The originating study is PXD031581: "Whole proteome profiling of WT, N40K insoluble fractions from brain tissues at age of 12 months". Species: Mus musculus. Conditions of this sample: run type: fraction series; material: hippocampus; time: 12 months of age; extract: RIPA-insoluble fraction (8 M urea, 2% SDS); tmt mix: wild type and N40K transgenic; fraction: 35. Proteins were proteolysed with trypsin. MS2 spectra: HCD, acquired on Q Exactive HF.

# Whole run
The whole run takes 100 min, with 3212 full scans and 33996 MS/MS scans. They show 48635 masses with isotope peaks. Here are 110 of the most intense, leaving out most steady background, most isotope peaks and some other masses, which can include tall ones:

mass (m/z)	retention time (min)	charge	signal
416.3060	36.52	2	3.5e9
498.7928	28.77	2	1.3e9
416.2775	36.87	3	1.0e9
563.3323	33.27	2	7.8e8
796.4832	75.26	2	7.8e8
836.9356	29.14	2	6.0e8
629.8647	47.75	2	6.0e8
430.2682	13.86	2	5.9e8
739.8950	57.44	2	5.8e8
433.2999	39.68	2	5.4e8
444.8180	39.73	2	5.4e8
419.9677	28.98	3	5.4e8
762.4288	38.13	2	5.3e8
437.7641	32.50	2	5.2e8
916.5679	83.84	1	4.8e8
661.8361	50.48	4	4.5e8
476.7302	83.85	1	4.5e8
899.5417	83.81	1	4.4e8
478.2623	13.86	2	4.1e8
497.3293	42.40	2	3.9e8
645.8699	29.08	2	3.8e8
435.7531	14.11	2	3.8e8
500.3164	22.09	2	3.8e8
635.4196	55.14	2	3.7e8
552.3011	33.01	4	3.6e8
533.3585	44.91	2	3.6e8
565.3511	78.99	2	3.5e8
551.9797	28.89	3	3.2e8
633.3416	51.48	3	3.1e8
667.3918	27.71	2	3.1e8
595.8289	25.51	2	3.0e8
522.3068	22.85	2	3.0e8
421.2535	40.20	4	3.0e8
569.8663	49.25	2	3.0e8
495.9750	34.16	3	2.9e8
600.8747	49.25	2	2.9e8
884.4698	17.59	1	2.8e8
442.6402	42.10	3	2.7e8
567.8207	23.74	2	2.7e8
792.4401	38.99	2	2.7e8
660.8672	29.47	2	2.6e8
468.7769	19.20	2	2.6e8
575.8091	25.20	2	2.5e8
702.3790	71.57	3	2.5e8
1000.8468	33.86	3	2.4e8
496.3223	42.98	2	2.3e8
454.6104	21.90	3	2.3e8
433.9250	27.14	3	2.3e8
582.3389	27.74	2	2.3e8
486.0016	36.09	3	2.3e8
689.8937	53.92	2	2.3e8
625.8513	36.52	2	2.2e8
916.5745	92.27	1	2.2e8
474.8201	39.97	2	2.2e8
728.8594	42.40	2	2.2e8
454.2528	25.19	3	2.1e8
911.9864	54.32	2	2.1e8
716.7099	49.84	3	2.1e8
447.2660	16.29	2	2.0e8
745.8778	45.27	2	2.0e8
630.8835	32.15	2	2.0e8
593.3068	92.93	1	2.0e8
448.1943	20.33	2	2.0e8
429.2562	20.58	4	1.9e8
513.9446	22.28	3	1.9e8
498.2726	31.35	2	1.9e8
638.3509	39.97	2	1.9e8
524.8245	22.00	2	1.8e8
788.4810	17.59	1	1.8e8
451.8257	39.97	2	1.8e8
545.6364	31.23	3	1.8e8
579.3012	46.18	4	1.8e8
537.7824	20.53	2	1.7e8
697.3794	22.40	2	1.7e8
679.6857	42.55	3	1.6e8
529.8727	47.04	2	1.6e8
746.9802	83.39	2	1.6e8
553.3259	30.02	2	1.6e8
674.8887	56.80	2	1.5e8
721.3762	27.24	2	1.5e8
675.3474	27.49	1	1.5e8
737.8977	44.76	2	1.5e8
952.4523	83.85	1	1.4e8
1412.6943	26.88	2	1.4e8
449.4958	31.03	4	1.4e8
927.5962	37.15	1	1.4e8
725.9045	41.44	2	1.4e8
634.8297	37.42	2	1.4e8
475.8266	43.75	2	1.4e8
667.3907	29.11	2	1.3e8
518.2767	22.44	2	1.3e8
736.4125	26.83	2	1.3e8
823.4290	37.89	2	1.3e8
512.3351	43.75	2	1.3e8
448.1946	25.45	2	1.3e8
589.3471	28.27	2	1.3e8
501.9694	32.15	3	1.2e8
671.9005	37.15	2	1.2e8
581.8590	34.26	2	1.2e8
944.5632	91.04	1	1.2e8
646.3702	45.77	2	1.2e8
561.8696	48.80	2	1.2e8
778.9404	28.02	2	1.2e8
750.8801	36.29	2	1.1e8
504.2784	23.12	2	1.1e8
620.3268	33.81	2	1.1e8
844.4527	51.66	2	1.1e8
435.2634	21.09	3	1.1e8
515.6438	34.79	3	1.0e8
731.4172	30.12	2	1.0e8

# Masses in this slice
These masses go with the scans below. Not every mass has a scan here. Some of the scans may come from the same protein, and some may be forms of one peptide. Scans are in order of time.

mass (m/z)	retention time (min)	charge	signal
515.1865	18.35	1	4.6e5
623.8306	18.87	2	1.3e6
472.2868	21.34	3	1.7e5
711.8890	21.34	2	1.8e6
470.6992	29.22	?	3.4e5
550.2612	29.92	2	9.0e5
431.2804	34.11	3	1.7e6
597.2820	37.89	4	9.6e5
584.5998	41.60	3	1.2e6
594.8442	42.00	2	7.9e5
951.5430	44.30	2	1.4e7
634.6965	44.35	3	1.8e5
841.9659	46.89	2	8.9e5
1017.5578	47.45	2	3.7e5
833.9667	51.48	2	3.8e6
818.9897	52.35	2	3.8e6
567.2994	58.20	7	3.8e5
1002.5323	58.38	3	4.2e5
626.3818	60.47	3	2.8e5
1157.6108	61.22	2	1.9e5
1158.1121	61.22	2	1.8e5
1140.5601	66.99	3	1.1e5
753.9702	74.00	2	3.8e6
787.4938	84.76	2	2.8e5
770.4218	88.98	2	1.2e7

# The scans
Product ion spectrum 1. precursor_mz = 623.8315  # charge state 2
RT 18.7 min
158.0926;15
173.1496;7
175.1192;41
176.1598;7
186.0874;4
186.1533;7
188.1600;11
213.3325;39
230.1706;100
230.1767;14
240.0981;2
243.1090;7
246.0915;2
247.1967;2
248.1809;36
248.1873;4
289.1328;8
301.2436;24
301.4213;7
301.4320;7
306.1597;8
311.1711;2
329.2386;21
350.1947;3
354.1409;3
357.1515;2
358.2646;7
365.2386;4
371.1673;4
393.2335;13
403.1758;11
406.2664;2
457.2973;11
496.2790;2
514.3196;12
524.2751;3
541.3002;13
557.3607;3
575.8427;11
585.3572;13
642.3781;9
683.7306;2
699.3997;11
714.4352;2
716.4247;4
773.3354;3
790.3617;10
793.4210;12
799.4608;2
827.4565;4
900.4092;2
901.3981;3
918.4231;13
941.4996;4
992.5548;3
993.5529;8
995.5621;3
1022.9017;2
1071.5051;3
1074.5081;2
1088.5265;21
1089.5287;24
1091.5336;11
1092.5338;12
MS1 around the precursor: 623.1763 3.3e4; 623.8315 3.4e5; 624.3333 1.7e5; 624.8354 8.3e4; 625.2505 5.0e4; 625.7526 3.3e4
Fragment assignments: y1+ 175.1192, y2+ 306.1597, y8+ 790.3617, y9+ 918.4231, b1+ 329.2386, b2+ 457.2973, b3+ 514.3196, b4+ 585.3572, b5+ 642.3781, b6+ 699.3997, b7+ 827.4565, b8+ 941.4996, y1-NH3+ 158.0926, y2-NH3+ 289.1328, y3-NH3+ 403.1758, y8-NH3+ 773.3354, y9-NH3+ 901.3981, a1+ 301.2436, a4+ 557.3607, a7+ 799.4608, int(GAG) 186.0874, int(GGQ) 243.1090, int(GGQN) 357.1515, whole tag 230.1706
Suggested sequence: [+229.1629]-VQGAGGQNMR [99%]

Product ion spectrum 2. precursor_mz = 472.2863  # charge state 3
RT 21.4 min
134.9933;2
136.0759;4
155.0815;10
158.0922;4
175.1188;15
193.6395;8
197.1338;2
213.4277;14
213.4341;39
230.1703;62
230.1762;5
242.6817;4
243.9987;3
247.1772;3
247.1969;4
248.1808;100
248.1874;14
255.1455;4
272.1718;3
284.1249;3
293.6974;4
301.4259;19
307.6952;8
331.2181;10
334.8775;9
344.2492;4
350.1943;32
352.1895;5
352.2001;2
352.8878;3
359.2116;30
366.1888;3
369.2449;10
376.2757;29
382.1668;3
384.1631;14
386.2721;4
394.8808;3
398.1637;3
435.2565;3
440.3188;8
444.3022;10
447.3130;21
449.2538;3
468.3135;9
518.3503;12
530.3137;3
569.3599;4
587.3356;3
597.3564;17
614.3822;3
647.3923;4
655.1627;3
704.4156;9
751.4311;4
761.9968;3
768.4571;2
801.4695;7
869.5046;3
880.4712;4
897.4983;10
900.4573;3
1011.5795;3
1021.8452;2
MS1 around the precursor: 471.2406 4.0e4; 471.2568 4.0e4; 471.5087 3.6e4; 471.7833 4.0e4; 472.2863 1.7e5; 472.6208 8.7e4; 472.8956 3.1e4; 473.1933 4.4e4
Fragment assignments: y1+ 376.2757, y2+ 447.3130, y3+ 518.3503, y4+ 647.3923, y5+ 704.4156, y6+ 801.4695, b1+ 386.2721, b1++ 193.6395, b3+ 614.3822, b3++ 307.6952, b5+ 768.4571, b6+ 897.4983, b6++ 449.2538, b2-NH3+ 468.3135, b3-NH3+ 597.3564, b5-NH3+ 751.4311, b6-NH3+ 880.4712, a6+ 869.5046, int(EPG) 284.1249, whole tag 230.1703
Suggested sequence: [+229.1629]-RVEPGEAAK[+229.1629] [99%]

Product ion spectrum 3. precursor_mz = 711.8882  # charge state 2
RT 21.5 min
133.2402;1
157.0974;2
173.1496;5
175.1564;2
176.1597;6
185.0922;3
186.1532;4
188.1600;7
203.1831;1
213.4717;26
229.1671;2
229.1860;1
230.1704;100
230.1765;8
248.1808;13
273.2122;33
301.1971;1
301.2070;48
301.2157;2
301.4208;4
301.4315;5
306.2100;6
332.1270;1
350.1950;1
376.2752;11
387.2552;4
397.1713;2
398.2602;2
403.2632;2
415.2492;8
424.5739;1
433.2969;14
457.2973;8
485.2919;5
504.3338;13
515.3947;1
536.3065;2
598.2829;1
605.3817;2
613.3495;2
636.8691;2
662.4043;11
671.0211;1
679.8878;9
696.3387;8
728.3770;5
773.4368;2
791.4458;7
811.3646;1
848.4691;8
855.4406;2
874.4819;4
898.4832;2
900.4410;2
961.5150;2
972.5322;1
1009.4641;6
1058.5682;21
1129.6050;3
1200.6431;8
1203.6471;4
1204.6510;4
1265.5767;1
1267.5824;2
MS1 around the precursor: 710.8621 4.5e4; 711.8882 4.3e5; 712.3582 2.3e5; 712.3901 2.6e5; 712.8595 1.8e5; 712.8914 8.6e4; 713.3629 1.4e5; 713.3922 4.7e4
Fragment assignments: y1+ 376.2752, y2+ 433.2969, y3+ 504.3338, y4+ 605.3817, y5+ 662.4043, y6+ 791.4458, b1+ 301.2070, b2+ 398.2602, b3+ 485.2919, y6-H2O+ 773.4368, y7-CH4SO+ 874.4819, y8-CH4SO+ 961.5150, y9-CH4SO+ 1058.5682, b7-CH4SO+ 855.4406, a1+ 273.2122, a3+ 457.2973, prec-CH4SO++ 679.8878, int(PSM[+15.9949]) 332.1270, whole tag 230.1704
Suggested sequence: [+229.1629]-APSM[+15.9949]EGTAGK[+229.1629] [99%]

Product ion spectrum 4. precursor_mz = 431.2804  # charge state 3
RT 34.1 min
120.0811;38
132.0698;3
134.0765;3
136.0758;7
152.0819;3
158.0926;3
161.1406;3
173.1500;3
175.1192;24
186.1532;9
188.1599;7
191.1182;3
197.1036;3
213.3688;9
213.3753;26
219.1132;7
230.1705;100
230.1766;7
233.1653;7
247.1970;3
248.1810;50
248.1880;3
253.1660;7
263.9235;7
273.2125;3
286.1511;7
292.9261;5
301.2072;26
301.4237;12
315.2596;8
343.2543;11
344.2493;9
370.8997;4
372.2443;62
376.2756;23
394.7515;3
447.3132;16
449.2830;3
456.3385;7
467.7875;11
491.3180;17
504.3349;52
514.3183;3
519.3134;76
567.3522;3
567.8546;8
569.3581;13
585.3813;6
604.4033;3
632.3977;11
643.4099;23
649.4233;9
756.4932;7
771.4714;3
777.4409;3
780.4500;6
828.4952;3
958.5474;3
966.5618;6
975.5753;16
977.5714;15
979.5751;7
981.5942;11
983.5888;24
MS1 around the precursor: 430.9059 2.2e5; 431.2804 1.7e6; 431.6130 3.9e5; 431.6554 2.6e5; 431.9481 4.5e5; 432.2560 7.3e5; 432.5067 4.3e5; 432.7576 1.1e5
Fragment assignments: y1+ 376.2756, y2+ 447.3132, y3+ 504.3349, b1+ 301.2072, b2+ 372.2443, b3+ 519.3134, b4+ 632.3977, b5++ 394.7515, y4-NH3+ 643.4099, y5-NH3+ 756.4932, b5-NH3+ 771.4714, b6-NH3+ 828.4952, a1+ 273.2125, a2+ 344.2493, a3+ 491.3180, a4+ 604.4033, int(AF-CO) 191.1182, int(AF) 219.1132, immonium F 120.0811, whole tag 230.1705
Suggested sequence: [+229.1629]-AAFIRGAK[+229.1629] [99%]

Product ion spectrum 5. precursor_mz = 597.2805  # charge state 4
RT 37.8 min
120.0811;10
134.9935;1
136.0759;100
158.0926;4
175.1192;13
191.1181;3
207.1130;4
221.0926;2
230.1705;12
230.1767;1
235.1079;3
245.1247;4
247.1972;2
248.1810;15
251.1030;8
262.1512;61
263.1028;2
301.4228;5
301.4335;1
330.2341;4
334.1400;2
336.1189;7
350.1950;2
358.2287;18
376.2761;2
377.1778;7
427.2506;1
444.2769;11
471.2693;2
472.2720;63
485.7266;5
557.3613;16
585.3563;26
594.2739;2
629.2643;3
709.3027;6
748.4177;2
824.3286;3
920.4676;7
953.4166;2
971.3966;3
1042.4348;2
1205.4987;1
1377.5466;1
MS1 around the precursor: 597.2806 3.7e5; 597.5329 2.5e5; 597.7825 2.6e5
Fragment assignments: y1+ 175.1192, y2+ 262.1512, y3+ 377.1778, y5+ 629.2643, y8++ 485.7266, b1+ 358.2287, b2+ 472.2720, b3+ 585.3563, b4+ 748.4177, b6+ 920.4676, y1-NH3+ 158.0926, y2-NH3+ 245.1247, y8-NH3+ 953.4166, a1+ 330.2341, a2+ 444.2769, a3+ 557.3613, int(YA-CO) 207.1130, int(YG) 221.0926, int(YA) 235.1079, int(FD) 263.1028, int(AFD) 334.1400, int(YGD) 336.1189, immonium F 120.0811, immonium Y 136.0759, whole tag 230.1705
Suggested sequence: [+229.1629]-QNLYGDYAFDANRHDDSR [99%]

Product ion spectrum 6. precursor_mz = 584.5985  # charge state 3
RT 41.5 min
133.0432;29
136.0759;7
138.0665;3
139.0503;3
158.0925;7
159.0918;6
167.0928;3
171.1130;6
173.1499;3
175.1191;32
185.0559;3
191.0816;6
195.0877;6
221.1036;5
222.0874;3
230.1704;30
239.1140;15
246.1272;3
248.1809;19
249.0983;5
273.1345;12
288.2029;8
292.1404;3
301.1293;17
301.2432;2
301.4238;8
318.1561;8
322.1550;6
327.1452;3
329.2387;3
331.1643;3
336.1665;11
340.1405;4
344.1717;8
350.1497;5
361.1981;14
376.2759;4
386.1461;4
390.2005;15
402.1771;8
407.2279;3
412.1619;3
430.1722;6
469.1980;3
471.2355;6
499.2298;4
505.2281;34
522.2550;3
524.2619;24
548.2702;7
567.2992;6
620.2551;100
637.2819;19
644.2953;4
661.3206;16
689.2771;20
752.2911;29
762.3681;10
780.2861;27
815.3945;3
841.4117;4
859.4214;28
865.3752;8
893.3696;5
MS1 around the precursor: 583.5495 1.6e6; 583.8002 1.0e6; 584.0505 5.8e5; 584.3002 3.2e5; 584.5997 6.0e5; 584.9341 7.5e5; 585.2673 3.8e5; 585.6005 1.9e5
Fragment assignments: y1+ 175.1191, y2+ 361.1981, y3+ 524.2619, y4+ 661.3206, y4++ 331.1643, y5+ 762.3681, y6+ 859.4214, b1+ 390.2005, b2+ 505.2281, b3+ 620.2551, b4+ 780.2861, b5+ 893.3696, y1-NH3+ 158.0925, y2-NH3+ 344.1717, y4-NH3+ 644.2953, y6-H2O+ 841.4117, a4+ 752.2911, a5+ 865.3752, int(TH-H2O) 221.1036, int(TH) 239.1140, int(HY-CO) 273.1345, int(HY) 301.1293, int(PTH-H2O) 318.1561, int(YW-CO) 322.1550, int(PTH) 336.1665, int(YW) 350.1497, int(THY) 402.1771, int(PTHY) 499.2298, immonium C(cam) 133.0432, immonium Y 136.0759, immonium W 159.0918, whole tag 230.1704
Suggested sequence: [+229.1629]-C[+57.0215]DDC[+57.0215]LPTHYWR [99%]

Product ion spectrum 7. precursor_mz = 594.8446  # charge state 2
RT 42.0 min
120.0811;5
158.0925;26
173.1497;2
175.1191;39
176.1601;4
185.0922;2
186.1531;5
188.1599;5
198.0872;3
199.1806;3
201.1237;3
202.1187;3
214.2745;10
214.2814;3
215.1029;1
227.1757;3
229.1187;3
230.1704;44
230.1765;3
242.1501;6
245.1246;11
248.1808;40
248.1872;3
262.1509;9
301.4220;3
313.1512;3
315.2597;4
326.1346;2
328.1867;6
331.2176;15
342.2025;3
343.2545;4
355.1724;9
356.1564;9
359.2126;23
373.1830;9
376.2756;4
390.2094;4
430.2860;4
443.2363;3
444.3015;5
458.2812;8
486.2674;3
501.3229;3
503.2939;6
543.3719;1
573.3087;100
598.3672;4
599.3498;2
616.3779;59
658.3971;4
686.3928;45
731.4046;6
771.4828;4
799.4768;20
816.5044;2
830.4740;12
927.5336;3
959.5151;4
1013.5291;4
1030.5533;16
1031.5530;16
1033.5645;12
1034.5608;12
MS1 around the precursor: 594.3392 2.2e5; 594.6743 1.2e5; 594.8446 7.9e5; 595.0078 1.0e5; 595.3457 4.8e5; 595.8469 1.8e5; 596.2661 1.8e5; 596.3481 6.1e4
Fragment assignments: y1+ 175.1191, y2+ 262.1509, y3+ 390.2094, y4+ 503.2939, y5+ 616.3779, y6+ 731.4046, y7+ 830.4740, b1+ 359.2126, b2+ 458.2812, b3+ 573.3087, b4+ 686.3928, b5+ 799.4768, b6+ 927.5336, y1-NH3+ 158.0925, y2-NH3+ 245.1246, y3-NH3+ 373.1830, y4-NH3+ 486.2674, y5-H2O+ 598.3672, y5-NH3+ 599.3498, a1+ 331.2176, a2+ 430.2860, a4+ 658.3971, a5+ 771.4828, int(LL-CO) 199.1806, int(DL-CO) 201.1237, int(VD) 215.1029, int(LL) 227.1757, int(DL) 229.1187, int(LQ) 242.1501, int(VDL) 328.1867, int(DLL) 342.2025, whole tag 230.1704
Suggested sequence: [+229.1629]-EVDLLQSR [99%]

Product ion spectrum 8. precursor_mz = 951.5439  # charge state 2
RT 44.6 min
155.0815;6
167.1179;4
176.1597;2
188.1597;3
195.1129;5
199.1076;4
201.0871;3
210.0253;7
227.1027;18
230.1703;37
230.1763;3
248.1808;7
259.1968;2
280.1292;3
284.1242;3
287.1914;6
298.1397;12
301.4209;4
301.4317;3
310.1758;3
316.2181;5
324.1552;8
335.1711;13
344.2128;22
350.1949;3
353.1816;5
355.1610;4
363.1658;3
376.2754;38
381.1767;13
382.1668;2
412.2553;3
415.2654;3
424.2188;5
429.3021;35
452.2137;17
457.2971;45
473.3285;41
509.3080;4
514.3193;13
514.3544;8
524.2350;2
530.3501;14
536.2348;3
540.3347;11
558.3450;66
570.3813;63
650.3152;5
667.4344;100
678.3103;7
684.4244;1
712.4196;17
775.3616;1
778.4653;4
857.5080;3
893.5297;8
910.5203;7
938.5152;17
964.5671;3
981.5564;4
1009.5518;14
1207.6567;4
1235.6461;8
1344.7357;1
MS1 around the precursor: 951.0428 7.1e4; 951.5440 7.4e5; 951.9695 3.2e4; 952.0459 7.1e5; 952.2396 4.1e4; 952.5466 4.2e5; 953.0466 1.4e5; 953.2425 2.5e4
Fragment assignments: y1+ 376.2754, y2+ 473.3285, y3+ 570.3813, y4+ 667.4344, y6+ 893.5297, y7+ 964.5671, y11+ 1344.7357, b1+ 287.1914, b2+ 344.2128, b3+ 457.2971, b4+ 558.3450, b6+ 712.4196, b8+ 938.5152, b9+ 1009.5518, b11+ 1235.6461, y5-H2O+ 778.4653, b4-H2O+ 540.3347, a1+ 259.1968, a2+ 316.2181, a3+ 429.3021, a4+ 530.3501, a6+ 684.4244, a8+ 910.5203, a9+ 981.5564, a11+ 1207.6567, int(PG) 155.0815, int(PP-CO) 167.1179, int(PP) 195.1129, int(TP) 199.1076, int(EA) 201.0871, int(PE) 227.1027, int(PEA-H2O) 280.1292, int(GPE) 284.1242, int(PEA) 298.1397, int(PEP) 324.1552, int(TPGP) 353.1816, int(GPEA) 355.1610, int(PGPE) 381.1767, int(PGPEA) 452.2137, int(PEAPE) 524.2350, whole tag 230.1703
Suggested sequence: [+229.1629]-GGITPGPEAPEPPPK[+229.1629] [99%]

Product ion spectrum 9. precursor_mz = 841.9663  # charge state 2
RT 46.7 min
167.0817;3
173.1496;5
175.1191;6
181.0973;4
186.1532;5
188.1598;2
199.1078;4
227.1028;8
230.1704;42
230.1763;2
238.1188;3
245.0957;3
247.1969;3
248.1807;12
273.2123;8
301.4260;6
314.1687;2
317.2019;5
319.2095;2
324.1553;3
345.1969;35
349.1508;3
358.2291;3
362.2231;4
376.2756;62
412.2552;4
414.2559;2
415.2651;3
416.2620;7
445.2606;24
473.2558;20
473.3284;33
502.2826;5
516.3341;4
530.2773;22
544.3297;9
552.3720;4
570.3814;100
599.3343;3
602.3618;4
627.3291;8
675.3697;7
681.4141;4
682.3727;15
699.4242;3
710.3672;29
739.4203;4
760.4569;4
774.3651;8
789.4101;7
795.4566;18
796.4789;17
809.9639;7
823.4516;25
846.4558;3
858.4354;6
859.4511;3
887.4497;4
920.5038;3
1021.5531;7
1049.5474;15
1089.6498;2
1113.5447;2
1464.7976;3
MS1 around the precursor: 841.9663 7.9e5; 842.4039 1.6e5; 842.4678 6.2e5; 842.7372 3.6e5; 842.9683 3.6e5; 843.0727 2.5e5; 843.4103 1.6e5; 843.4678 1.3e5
Fragment assignments: y1+ 376.2756, y2+ 473.3284, y3+ 570.3814, y4+ 699.4242, y5+ 796.4789, b1+ 345.1969, b2+ 473.2558, b3+ 530.2773, b4+ 627.3291, b5+ 774.3651, b6+ 887.4497, b8+ 1113.5447, y3-H2O+ 552.3720, y4-H2O+ 681.4141, y8-CH4SO+ 1089.6498, b5-CH4SO+ 710.3672, b6-CH4SO+ 823.4516, b7-CH4SO+ 920.5038, b8-CH4SO+ 1049.5474, a1+ 317.2019, a2+ 445.2606, a3+ 502.2826, a4+ 599.3343, a6+ 859.4511, prec-CH4SO++ 809.9639, int(PE-CO) 199.1078, int(PE) 227.1028, int(PM[+15.9949]) 245.0957, int(PEP) 324.1553, whole tag 230.1704
Suggested sequence: [+229.1629]-DQGPM[+15.9949]LPEPPK[+229.1629] [99%]

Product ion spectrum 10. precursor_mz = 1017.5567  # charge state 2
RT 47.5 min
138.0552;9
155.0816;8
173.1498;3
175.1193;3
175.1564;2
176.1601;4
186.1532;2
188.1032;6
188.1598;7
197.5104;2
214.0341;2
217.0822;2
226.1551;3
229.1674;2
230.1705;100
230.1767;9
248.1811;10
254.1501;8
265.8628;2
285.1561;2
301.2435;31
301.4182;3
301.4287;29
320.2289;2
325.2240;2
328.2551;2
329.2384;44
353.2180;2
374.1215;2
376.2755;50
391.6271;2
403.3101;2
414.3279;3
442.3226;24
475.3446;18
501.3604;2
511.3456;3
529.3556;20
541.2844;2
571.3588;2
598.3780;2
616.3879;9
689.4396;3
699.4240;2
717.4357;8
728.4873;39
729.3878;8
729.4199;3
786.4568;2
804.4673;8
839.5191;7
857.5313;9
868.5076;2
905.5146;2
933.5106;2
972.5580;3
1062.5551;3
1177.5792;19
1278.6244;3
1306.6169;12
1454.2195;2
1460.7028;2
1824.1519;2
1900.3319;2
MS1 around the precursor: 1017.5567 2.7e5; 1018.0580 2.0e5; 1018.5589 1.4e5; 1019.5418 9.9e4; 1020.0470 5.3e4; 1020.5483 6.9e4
Fragment assignments: y1+ 376.2755, y2+ 475.3446, y5+ 728.4873, y6+ 857.5313, y7+ 972.5580, b1+ 329.2384, b2+ 442.3226, b3+ 529.3556, b4+ 616.3879, b5+ 717.4357, b6+ 804.4673, b7+ 933.5106, b8+ 1062.5551, b9+ 1177.5792, b10+ 1306.6169, b12+ 1460.7028, y6-H2O+ 839.5191, b3-H2O+ 511.3456, b4-H2O+ 598.3780, b5-H2O+ 699.4240, b6-H2O+ 786.4568, a1+ 301.2435, a2+ 414.3279, a3+ 501.3604, a5+ 689.4396, a7+ 905.5146, a10+ 1278.6244, int(PG) 155.0816, int(SE) 217.0822, int(PGV) 254.1501, int(PGVV) 353.2180, int(EED) 374.1215, whole tag 230.1705
Suggested sequence: [+229.1629]-VLSSTSEEDEPGVVK[+229.1629] [99%]

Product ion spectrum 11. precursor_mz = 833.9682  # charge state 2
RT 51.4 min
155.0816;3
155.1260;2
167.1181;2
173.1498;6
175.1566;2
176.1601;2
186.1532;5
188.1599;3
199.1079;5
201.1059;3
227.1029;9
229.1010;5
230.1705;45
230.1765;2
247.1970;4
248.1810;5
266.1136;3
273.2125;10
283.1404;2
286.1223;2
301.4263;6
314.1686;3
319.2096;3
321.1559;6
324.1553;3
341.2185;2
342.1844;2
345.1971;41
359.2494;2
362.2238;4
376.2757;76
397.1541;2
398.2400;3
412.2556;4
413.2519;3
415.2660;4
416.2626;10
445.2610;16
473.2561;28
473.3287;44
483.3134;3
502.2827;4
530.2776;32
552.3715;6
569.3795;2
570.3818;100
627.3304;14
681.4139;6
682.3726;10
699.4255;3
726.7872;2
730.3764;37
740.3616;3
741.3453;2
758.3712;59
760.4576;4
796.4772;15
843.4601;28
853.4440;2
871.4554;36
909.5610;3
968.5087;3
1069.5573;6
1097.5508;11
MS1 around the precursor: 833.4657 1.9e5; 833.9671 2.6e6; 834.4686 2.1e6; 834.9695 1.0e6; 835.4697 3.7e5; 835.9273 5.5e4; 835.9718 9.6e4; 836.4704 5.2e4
Relative to scan 9, this peptide measures about 16.00 Da lighter. Recurring here: that scan's b2+, b3+, b4+, y1+, y2+, y3+, y4+ and y5+. Shifted by that mass: that scan's b5+ to 758.3712, b6+ to 871.4554, b8+ to 1097.5508.
Fragment assignments: y1+ 376.2757, y2+ 473.3287, y3+ 570.3818, y4+ 699.4255, y5+ 796.4772, y6+ 909.5610, b1+ 345.1971, b2+ 473.2561, b3+ 530.2776, b4+ 627.3304, b5+ 758.3712, b6+ 871.4554, b7+ 968.5087, b8+ 1097.5508, y1-NH3+ 359.2494, y3-H2O+ 552.3715, y4-H2O+ 681.4139, b5-H2O+ 740.3616, b5-NH3+ 741.3453, b6-H2O+ 853.4440, a2+ 445.2610, a3+ 502.2827, a5+ 730.3764, a6+ 843.4601, a8+ 1069.5573, int(GP) 155.0816, int(PE-CO) 199.1079, int(PM-CO) 201.1059, int(PE) 227.1029, int(PM) 229.1010, int(QGP) 283.1404, int(GPM) 286.1223, int(PEP) 324.1553, int(PML) 342.1844, whole tag 230.1705
Suggested sequence: [+229.1629]-DQGPMLPEPPK[+229.1629] [99%]

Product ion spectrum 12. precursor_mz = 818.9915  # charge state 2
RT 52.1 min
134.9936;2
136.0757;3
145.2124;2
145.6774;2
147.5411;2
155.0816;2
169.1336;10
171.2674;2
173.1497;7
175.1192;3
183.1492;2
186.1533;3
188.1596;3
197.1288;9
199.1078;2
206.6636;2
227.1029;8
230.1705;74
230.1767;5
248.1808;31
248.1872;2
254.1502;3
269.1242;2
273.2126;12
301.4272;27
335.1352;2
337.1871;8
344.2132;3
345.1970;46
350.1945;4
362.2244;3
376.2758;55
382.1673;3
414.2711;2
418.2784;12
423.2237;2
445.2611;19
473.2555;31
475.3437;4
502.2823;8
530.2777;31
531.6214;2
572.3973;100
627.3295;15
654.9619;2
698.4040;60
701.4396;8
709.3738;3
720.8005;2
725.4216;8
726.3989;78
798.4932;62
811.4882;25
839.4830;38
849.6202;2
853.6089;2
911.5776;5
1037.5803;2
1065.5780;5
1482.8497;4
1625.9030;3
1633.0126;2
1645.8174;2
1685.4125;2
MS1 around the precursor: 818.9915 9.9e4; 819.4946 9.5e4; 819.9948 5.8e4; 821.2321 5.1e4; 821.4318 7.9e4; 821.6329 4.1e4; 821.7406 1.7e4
Fragment assignments: y1+ 376.2758, y2+ 475.3437, y3+ 572.3973, y4+ 701.4396, y5+ 798.4932, y6+ 911.5776, b1+ 345.1970, b2+ 473.2555, b3+ 530.2777, b4+ 627.3295, b5+ 726.3989, b6+ 839.4830, b8+ 1065.5780, b5-NH3+ 709.3738, a2+ 445.2611, a3+ 502.2823, a5+ 698.4040, a6+ 811.4882, a8+ 1037.5803, int(GP) 155.0816, int(PV-CO) 169.1336, int(PV) 197.1288, int(PE-CO) 199.1078, int(PE) 227.1029, int(GPV) 254.1502, int(PEPV) 423.2237, whole tag 230.1705
Suggested sequence: [+229.1629]-N[+0.9840]QGPVIPEPVK[+229.1629] [95%]

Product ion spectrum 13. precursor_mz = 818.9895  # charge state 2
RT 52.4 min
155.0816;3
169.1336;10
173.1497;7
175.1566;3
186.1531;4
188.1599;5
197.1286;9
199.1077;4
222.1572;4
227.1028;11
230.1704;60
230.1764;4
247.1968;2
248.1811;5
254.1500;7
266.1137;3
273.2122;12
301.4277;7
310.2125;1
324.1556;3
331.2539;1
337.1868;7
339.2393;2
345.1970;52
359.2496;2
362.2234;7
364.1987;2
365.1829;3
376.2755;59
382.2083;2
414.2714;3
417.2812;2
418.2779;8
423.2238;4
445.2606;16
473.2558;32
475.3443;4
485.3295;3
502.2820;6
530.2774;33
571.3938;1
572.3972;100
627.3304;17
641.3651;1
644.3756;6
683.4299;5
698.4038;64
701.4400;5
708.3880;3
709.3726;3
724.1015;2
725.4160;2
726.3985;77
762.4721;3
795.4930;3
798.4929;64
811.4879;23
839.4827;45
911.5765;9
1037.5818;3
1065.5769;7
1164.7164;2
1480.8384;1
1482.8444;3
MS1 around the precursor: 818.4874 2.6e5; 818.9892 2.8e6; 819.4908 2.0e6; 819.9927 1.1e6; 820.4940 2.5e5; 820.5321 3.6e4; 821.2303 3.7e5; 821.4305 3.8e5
Same precursor as scan 12 and at about the same time. Shared peaks include scan 12's b6+, b8+, y1+, y2+, y3+, y4+, y5+ and y6+.
Fragment assignments: y1+ 376.2755, y2+ 475.3443, y3+ 572.3972, y4+ 701.4400, y5+ 798.4929, y6+ 911.5765, y9+ 1164.7164, b1+ 345.1970, b2+ 473.2558, b3+ 530.2774, b4+ 627.3304, b5+ 726.3985, b6+ 839.4827, b8+ 1065.5769, y1-NH3+ 359.2496, y4-H2O+ 683.4299, b5-H2O+ 708.3880, b5-NH3+ 709.3726, a2+ 445.2606, a3+ 502.2820, a5+ 698.4038, a6+ 811.4879, a8+ 1037.5818, int(GP) 155.0816, int(PV-CO) 169.1336, int(PV) 197.1286, int(PE-CO) 199.1077, int(PE) 227.1028, int(GPV) 254.1500, int(PVI) 310.2125, int(PEP) 324.1556, int(QGPV) 382.2083, int(PEPV) 423.2238, whole tag 230.1704
Suggested sequence: [+229.1629]-N[+0.9840]QGPVIPEPVK[+229.1629] [99%]

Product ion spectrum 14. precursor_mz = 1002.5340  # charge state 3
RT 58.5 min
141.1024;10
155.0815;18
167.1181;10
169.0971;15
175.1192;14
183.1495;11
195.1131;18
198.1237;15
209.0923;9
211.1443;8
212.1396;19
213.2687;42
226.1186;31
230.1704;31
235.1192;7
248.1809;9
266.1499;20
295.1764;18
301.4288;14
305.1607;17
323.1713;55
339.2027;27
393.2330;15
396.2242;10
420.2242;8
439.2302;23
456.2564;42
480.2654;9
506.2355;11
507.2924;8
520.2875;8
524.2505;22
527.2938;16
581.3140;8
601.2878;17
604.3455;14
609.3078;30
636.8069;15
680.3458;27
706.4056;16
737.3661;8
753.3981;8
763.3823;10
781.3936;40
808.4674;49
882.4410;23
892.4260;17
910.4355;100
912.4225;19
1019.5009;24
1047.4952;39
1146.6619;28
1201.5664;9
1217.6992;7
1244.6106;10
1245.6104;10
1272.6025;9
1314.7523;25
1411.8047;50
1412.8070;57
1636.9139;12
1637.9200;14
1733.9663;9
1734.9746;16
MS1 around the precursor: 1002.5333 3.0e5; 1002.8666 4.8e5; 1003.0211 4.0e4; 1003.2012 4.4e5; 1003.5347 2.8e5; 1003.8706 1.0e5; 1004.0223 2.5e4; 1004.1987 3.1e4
Fragment assignments: y1+ 175.1192, y4+ 456.2564, y5+ 527.2938, y8+ 808.4674, y11+ 1146.6619, y12+ 1217.6992, y13+ 1314.7523, y14+ 1411.8047, y14++ 706.4056, y16+ 1636.9139, y17+ 1733.9663, b1+ 393.2330, b2+ 480.2654, b3+ 609.3078, b4+ 680.3458, b5+ 781.3936, b6+ 910.4355, b7+ 1047.4952, b7++ 524.2505, b9+ 1201.5664, b9++ 601.2878, b10+ 1272.6025, b10++ 636.8069, y4-NH3+ 439.2302, y8-NH3++ 396.2242, b5-H2O+ 763.3823, b6-H2O+ 892.4260, a3+ 581.3140, a5+ 753.3981, a6+ 882.4410, a7+ 1019.5009, a10+ 1244.6106, int(AP-CO) 141.1024, int(PG) 155.0815, int(PP-CO) 167.1181, int(AP) 169.0971, int(PL-CO) 183.1495, int(PP) 195.1131, int(PQ-CO) 198.1237, int(PL) 211.1443, int(PQ) 226.1186, int(HP) 235.1192, int(APP) 266.1499, int(PPQ) 323.1713, int(PLQ) 339.2027, int(PPQP) 420.2242, int(PAPLQ) 507.2924, int(PPAPLQ) 604.3455, whole tag 230.1704, a10+ 13C 1245.6104, y14+ 13C 1412.8070, y16+ 13C 1637.9200, y17+ 13C 1734.9746
Suggested sequence: [+229.1629]-YSEATEHPGAPPQPPAPLQPALAPPSR [99%]

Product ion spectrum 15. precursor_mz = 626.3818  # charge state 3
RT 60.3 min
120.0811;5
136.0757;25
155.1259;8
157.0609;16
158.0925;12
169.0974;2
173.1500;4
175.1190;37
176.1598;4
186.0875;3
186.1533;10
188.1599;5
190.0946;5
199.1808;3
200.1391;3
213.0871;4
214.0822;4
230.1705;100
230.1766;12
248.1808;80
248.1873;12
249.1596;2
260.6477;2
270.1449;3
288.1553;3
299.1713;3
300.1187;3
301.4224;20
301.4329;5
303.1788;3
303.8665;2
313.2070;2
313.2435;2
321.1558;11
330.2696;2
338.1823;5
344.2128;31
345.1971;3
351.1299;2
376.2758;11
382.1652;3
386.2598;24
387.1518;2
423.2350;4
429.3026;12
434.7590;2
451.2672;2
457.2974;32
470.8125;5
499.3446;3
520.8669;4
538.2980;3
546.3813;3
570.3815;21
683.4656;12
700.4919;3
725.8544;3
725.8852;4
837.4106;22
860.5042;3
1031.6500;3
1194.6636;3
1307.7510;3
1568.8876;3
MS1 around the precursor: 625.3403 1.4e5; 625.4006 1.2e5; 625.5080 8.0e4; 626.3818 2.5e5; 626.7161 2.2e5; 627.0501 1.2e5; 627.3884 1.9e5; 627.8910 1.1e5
Fragment assignments: y1+ 175.1190, y2+ 338.1823, y3+ 451.2672, y4+ 538.2980, y7+ 837.4106, y8+ 1194.6636, y9+ 1307.7510, b1+ 344.2128, b2+ 457.2974, b3+ 570.3815, b4+ 683.4656, b5++ 520.8669, y1-NH3+ 158.0925, y2-NH3+ 321.1558, y4-H2O++ 260.6477, a2+ 429.3026, int(SSL-H2O) 270.1449, int(SSL) 288.1553, int(PDS) 300.1187, int(PDSS) 387.1518, immonium Y 136.0757, whole tag 230.1705
Suggested sequence: [+229.1629]-NLILK[+229.1629]PDSSLYR [99%]

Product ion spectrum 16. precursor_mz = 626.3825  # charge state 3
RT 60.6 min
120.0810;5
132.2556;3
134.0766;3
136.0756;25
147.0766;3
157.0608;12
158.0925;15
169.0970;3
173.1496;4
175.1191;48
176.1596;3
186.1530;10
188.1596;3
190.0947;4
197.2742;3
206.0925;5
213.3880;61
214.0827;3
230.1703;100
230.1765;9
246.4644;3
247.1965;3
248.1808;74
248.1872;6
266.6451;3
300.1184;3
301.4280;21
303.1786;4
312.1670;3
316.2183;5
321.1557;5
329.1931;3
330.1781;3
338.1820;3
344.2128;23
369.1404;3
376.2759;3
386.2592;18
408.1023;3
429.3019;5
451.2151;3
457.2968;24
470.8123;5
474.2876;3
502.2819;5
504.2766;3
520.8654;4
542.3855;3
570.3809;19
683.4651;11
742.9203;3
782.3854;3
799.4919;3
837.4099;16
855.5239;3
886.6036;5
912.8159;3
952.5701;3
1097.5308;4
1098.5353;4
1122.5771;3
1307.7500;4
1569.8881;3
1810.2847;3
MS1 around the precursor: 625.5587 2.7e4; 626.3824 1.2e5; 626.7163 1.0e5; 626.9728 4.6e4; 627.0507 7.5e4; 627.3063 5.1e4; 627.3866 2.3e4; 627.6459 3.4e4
Same precursor as scan 15 and at about the same time. Recurring here: scan 15's b2+, b3+, b4+, b5++, y1+, y2+, y7+ and y9+.
Fragment assignments: y1+ 175.1191, y2+ 338.1820, y7+ 837.4099, y9+ 1307.7500, b1+ 344.2128, b2+ 457.2968, b3+ 570.3809, b4+ 683.4651, b5++ 520.8654, y1-NH3+ 158.0925, y2-NH3+ 321.1557, a1+ 316.2183, a2+ 429.3019, a3+ 542.3855, int(PDS) 300.1184, int(SSLY) 451.2151, immonium Y 136.0756, whole tag 230.1703
Suggested sequence: [+229.1629]-NLILK[+229.1629]PDSSLYR [99%]

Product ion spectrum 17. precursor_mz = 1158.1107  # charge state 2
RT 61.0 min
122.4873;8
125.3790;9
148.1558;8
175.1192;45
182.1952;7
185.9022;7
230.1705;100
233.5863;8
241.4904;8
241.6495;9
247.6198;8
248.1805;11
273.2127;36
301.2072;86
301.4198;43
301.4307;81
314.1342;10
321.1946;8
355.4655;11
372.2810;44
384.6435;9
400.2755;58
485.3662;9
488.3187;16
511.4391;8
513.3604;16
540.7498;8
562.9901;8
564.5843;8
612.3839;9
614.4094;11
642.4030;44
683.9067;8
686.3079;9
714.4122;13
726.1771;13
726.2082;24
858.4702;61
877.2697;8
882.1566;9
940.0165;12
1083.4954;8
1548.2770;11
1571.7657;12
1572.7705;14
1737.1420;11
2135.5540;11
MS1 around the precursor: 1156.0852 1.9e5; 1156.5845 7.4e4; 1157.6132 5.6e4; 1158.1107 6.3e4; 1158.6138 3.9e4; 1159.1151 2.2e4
Fragment assignments: y1+ 175.1192, y4+ 488.3187, y6+ 714.4122, y8+ 858.4702, y15+ 1571.7657, b1+ 301.2072, b2+ 400.2755, b3+ 513.3604, b4+ 642.4030, a1+ 273.2127, a2+ 372.2810, a3+ 485.3662, a4+ 614.4094, int(SPE) 314.1342, whole tag 230.1705, y15+ 13C 1572.7705
Suggested sequence: [+229.1629]-AVLETPSTQGQDGSPESLIR picked at isotope +1 [90%]

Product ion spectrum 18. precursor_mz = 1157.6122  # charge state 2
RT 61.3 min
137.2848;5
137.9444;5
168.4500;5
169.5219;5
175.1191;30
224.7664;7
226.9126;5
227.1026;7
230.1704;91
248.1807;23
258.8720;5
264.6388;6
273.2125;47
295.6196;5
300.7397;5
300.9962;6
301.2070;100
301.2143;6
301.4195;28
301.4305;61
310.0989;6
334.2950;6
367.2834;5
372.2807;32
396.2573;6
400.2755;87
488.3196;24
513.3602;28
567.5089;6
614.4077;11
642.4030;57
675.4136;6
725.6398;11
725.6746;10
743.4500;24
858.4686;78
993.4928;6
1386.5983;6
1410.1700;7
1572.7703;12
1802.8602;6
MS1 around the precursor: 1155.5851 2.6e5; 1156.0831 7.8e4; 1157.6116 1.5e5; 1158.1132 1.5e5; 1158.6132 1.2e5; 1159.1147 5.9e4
Fragment assignments: y1+ 175.1191, y4+ 488.3196, y8+ 858.4686, b1+ 301.2070, b2+ 400.2755, b3+ 513.3602, b4+ 642.4030, b5+ 743.4500, a1+ 273.2125, a2+ 372.2807, a4+ 614.4077, int(PE) 227.1026, whole tag 230.1704
Suggested sequence: [+229.1629]-AVLETPSTQGQDGSPESLIR [90%]

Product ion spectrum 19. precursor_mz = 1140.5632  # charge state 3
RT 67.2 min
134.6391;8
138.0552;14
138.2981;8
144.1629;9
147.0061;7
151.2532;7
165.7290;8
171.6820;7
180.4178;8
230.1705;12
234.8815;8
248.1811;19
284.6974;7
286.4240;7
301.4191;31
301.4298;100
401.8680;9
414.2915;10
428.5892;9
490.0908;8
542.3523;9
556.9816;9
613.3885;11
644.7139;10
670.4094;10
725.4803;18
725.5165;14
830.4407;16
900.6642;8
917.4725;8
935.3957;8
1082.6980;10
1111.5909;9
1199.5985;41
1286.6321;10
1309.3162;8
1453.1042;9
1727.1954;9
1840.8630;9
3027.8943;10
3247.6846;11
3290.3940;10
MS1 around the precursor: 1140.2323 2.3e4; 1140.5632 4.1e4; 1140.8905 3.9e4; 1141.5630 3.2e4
Fragment assignments: y12+ 1199.5985, y13+ 1286.6321, b2+ 414.2915, b3+ 542.3523, b4+ 613.3885, b5+ 670.4094, b6+ 830.4407, b7+ 917.4725, whole tag 230.1705
Suggested sequence: [+229.1629]-AIQAGC[+57.0215]SQEEDSVSLQSLSPPPSTGSLSNSR picked at isotope +1 [90%]

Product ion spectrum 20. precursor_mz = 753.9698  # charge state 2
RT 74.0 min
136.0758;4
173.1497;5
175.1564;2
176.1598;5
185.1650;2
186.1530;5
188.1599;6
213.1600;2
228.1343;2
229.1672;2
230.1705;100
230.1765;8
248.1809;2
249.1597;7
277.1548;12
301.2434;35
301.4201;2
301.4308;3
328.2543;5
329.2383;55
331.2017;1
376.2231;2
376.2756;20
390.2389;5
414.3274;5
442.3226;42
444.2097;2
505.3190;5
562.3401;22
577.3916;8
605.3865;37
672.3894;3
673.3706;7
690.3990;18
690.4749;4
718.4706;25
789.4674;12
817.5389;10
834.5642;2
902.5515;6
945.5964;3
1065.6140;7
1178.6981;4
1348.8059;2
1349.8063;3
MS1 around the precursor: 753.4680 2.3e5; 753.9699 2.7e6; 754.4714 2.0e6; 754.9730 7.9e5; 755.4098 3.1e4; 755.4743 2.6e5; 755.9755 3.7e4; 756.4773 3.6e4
Fragment assignments: y1+ 376.2756, y2+ 505.3190, y3+ 562.3401, y4+ 690.3990, y5+ 789.4674, y6+ 902.5515, y7+ 1065.6140, y8+ 1178.6981, b1+ 329.2383, b2+ 442.3226, b3+ 605.3865, b4+ 718.4706, b5+ 817.5389, b6+ 945.5964, y4-H2O+ 672.3894, y4-NH3+ 673.3706, a1+ 301.2434, a2+ 414.3274, a3+ 577.3916, a4+ 690.4749, int(LV-CO) 185.1650, int(LV) 213.1600, int(VQ) 228.1343, int(LY-CO) 249.1597, int(LY) 277.1548, int(YLV) 376.2231, int(LYL) 390.2389, immonium Y 136.0758, whole tag 230.1705
Suggested sequence: [+229.1629]-VLYLVQGEK[+229.1629] [99%]

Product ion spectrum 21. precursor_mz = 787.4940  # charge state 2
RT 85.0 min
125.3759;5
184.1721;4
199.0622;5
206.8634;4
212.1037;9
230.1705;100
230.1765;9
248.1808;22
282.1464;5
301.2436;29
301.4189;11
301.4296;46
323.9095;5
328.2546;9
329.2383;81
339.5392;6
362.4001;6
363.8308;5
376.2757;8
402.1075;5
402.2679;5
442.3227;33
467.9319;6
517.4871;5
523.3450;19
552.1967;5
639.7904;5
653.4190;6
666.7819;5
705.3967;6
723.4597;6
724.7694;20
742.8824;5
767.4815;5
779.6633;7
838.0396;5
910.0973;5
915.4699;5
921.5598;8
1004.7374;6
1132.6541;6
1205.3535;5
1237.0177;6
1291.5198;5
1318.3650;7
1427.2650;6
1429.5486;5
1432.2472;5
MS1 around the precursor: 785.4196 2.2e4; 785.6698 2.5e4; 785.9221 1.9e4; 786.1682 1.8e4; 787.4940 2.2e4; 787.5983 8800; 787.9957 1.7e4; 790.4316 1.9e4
Fragment assignments: y1+ 376.2757, y2+ 523.3450, y4+ 723.4597, y6+ 921.5598, y8+ 1132.6541, b1+ 329.2383, b2+ 442.3227, b4+ 653.4190, a1+ 301.2436, whole tag 230.1705
Suggested sequence: [+229.1629]-VIPNPTTVFK[+229.1629] [99%]

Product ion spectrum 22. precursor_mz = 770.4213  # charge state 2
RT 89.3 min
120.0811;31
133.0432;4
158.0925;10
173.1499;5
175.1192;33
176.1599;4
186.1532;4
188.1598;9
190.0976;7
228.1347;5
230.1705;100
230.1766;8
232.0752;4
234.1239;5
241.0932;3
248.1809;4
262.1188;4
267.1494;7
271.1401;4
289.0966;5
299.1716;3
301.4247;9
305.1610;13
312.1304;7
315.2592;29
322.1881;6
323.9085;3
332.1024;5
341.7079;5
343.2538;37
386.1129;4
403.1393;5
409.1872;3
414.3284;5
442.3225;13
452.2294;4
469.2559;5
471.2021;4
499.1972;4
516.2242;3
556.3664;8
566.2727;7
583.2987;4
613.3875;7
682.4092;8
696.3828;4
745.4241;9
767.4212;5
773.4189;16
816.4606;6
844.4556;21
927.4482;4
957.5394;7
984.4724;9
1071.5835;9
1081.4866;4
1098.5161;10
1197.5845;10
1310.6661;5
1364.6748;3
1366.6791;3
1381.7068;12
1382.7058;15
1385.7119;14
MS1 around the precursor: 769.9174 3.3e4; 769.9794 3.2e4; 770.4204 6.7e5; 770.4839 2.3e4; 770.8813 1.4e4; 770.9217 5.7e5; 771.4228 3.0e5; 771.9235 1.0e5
Fragment assignments: y1+ 175.1192, y2+ 322.1881, y3+ 469.2559, y4+ 583.2987, y5+ 696.3828, y6+ 767.4212, y7+ 927.4482, y8+ 984.4724, y9+ 1098.5161, y10+ 1197.5845, b1+ 343.2538, b2+ 442.3225, b3+ 556.3664, b4+ 613.3875, b5+ 773.4189, b6+ 844.4556, b7+ 957.5394, b8+ 1071.5835, y1-NH3+ 158.0925, y2-NH3+ 305.1610, y3-NH3+ 452.2294, y4-NH3+ 566.2727, y9-NH3+ 1081.4866, a1+ 315.2592, a2+ 414.3284, a5+ 745.4241, a6+ 816.4606, int(LN) 228.1347, int(C[+57.0215]A) 232.0752, int(NF-CO) 234.1239, int(NF) 262.1188, int(VNG) 271.1401, int(GC[+57.0215]A) 289.0966, int(ALN) 299.1716, int(NGC[+57.0215]) 332.1024, int(NGC[+57.0215]A) 403.1393, int(NFF) 409.1872, immonium F 120.0811, immonium C(cam) 133.0432, whole tag 230.1705
Suggested sequence: [+229.1629]-LVNGC[+57.0215]ALNFFR [99%]

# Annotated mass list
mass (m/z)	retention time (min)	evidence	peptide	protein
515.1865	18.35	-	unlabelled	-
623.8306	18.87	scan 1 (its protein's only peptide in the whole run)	[+229.1629]-VQGAGGQNMR	Gnl2 (rests on one peptide)
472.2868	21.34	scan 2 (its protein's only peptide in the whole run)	[+229.1629]-RVEPGEAAK[+229.1629]	UPF0690 protein C1orf52 homolog (Q9CWU4) (rests on one peptide)
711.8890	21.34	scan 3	[+229.1629]-APSM[+15.9949]EGTAGK[+229.1629]	Dlgap4
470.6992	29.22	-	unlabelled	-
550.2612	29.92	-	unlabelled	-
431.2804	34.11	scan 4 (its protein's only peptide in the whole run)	[+229.1629]-AAFIRGAK[+229.1629]	Sv2a (rests on one peptide)
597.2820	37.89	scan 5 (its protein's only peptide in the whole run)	[+229.1629]-QNLYGDYAFDANRHDDSR	Apc (rests on one peptide)
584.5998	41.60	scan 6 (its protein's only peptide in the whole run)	[+229.1629]-C[+57.0215]DDC[+57.0215]LPTHYWR	Ntng2 (rests on one peptide)
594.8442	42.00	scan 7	[+229.1629]-EVDLLQSR	Tab3
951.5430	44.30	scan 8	[+229.1629]-GGITPGPEAPEPPPK[+229.1629]	Dlgap4
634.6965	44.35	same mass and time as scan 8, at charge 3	[+229.1629]-GGITPGPEAPEPPPK[+229.1629]	Dlgap4
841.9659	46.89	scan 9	[+229.1629]-DQGPM[+15.9949]LPEPPK[+229.1629]	Map6
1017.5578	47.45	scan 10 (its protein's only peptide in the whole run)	[+229.1629]-VLSSTSEEDEPGVVK[+229.1629]	Ncoa7 (rests on one peptide)
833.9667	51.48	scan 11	[+229.1629]-DQGPMLPEPPK[+229.1629]	Map6
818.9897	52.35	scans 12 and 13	[+229.1629]-N[+0.9840]QGPVIPEPVK[+229.1629]	Map6
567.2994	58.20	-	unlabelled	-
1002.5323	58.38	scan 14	[+229.1629]-YSEATEHPGAPPQPPAPLQPALAPPSR	Map6
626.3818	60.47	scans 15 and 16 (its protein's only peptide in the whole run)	[+229.1629]-NLILK[+229.1629]PDSSLYR	Rgs9 (rests on one peptide)
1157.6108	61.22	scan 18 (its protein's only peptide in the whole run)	[+229.1629]-AVLETPSTQGQDGSPESLIR	Cul9 (rests on one peptide)
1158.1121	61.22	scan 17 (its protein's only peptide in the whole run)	[+229.1629]-AVLETPSTQGQDGSPESLIR picked at isotope +1	Cul9 (rests on one peptide)
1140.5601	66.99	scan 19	[+229.1629]-AIQAGC[+57.0215]SQEEDSVSLQSLSPPPSTGSLSNSR picked at isotope +1	Dlgap4
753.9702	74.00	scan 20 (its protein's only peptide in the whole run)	[+229.1629]-VLYLVQGEK[+229.1629]	Dctn4 (rests on one peptide)
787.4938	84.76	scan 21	[+229.1629]-VIPNPTTVFK[+229.1629]	Tab3
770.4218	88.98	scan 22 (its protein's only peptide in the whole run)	[+229.1629]-LVNGC[+57.0215]ALNFFR	Ndufa8 (rests on one peptide)

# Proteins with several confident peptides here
- Scans 3, 8 and 19: 3 peptides of Disks large-associated protein 4 (Dlgap4, B1AZP2). These scans cover residues 154-163, 516-546 and 624-638 of its 992 residues.
- Scans 7 and 21: 2 peptides of TGF-beta-activated kinase 1 and MAP3K7-binding protein 3 (Tab3, Q571K4). These scans cover residues 451-460 and 598-605 of its 716 residues.
- Scans 9, 11, 12, 13 and 14: 3 peptides of Microtubule-associated protein 6 (Map6, Q7TSJ2). These scans cover residues 33-59, 797-807 and 819-829 of its 906 residues.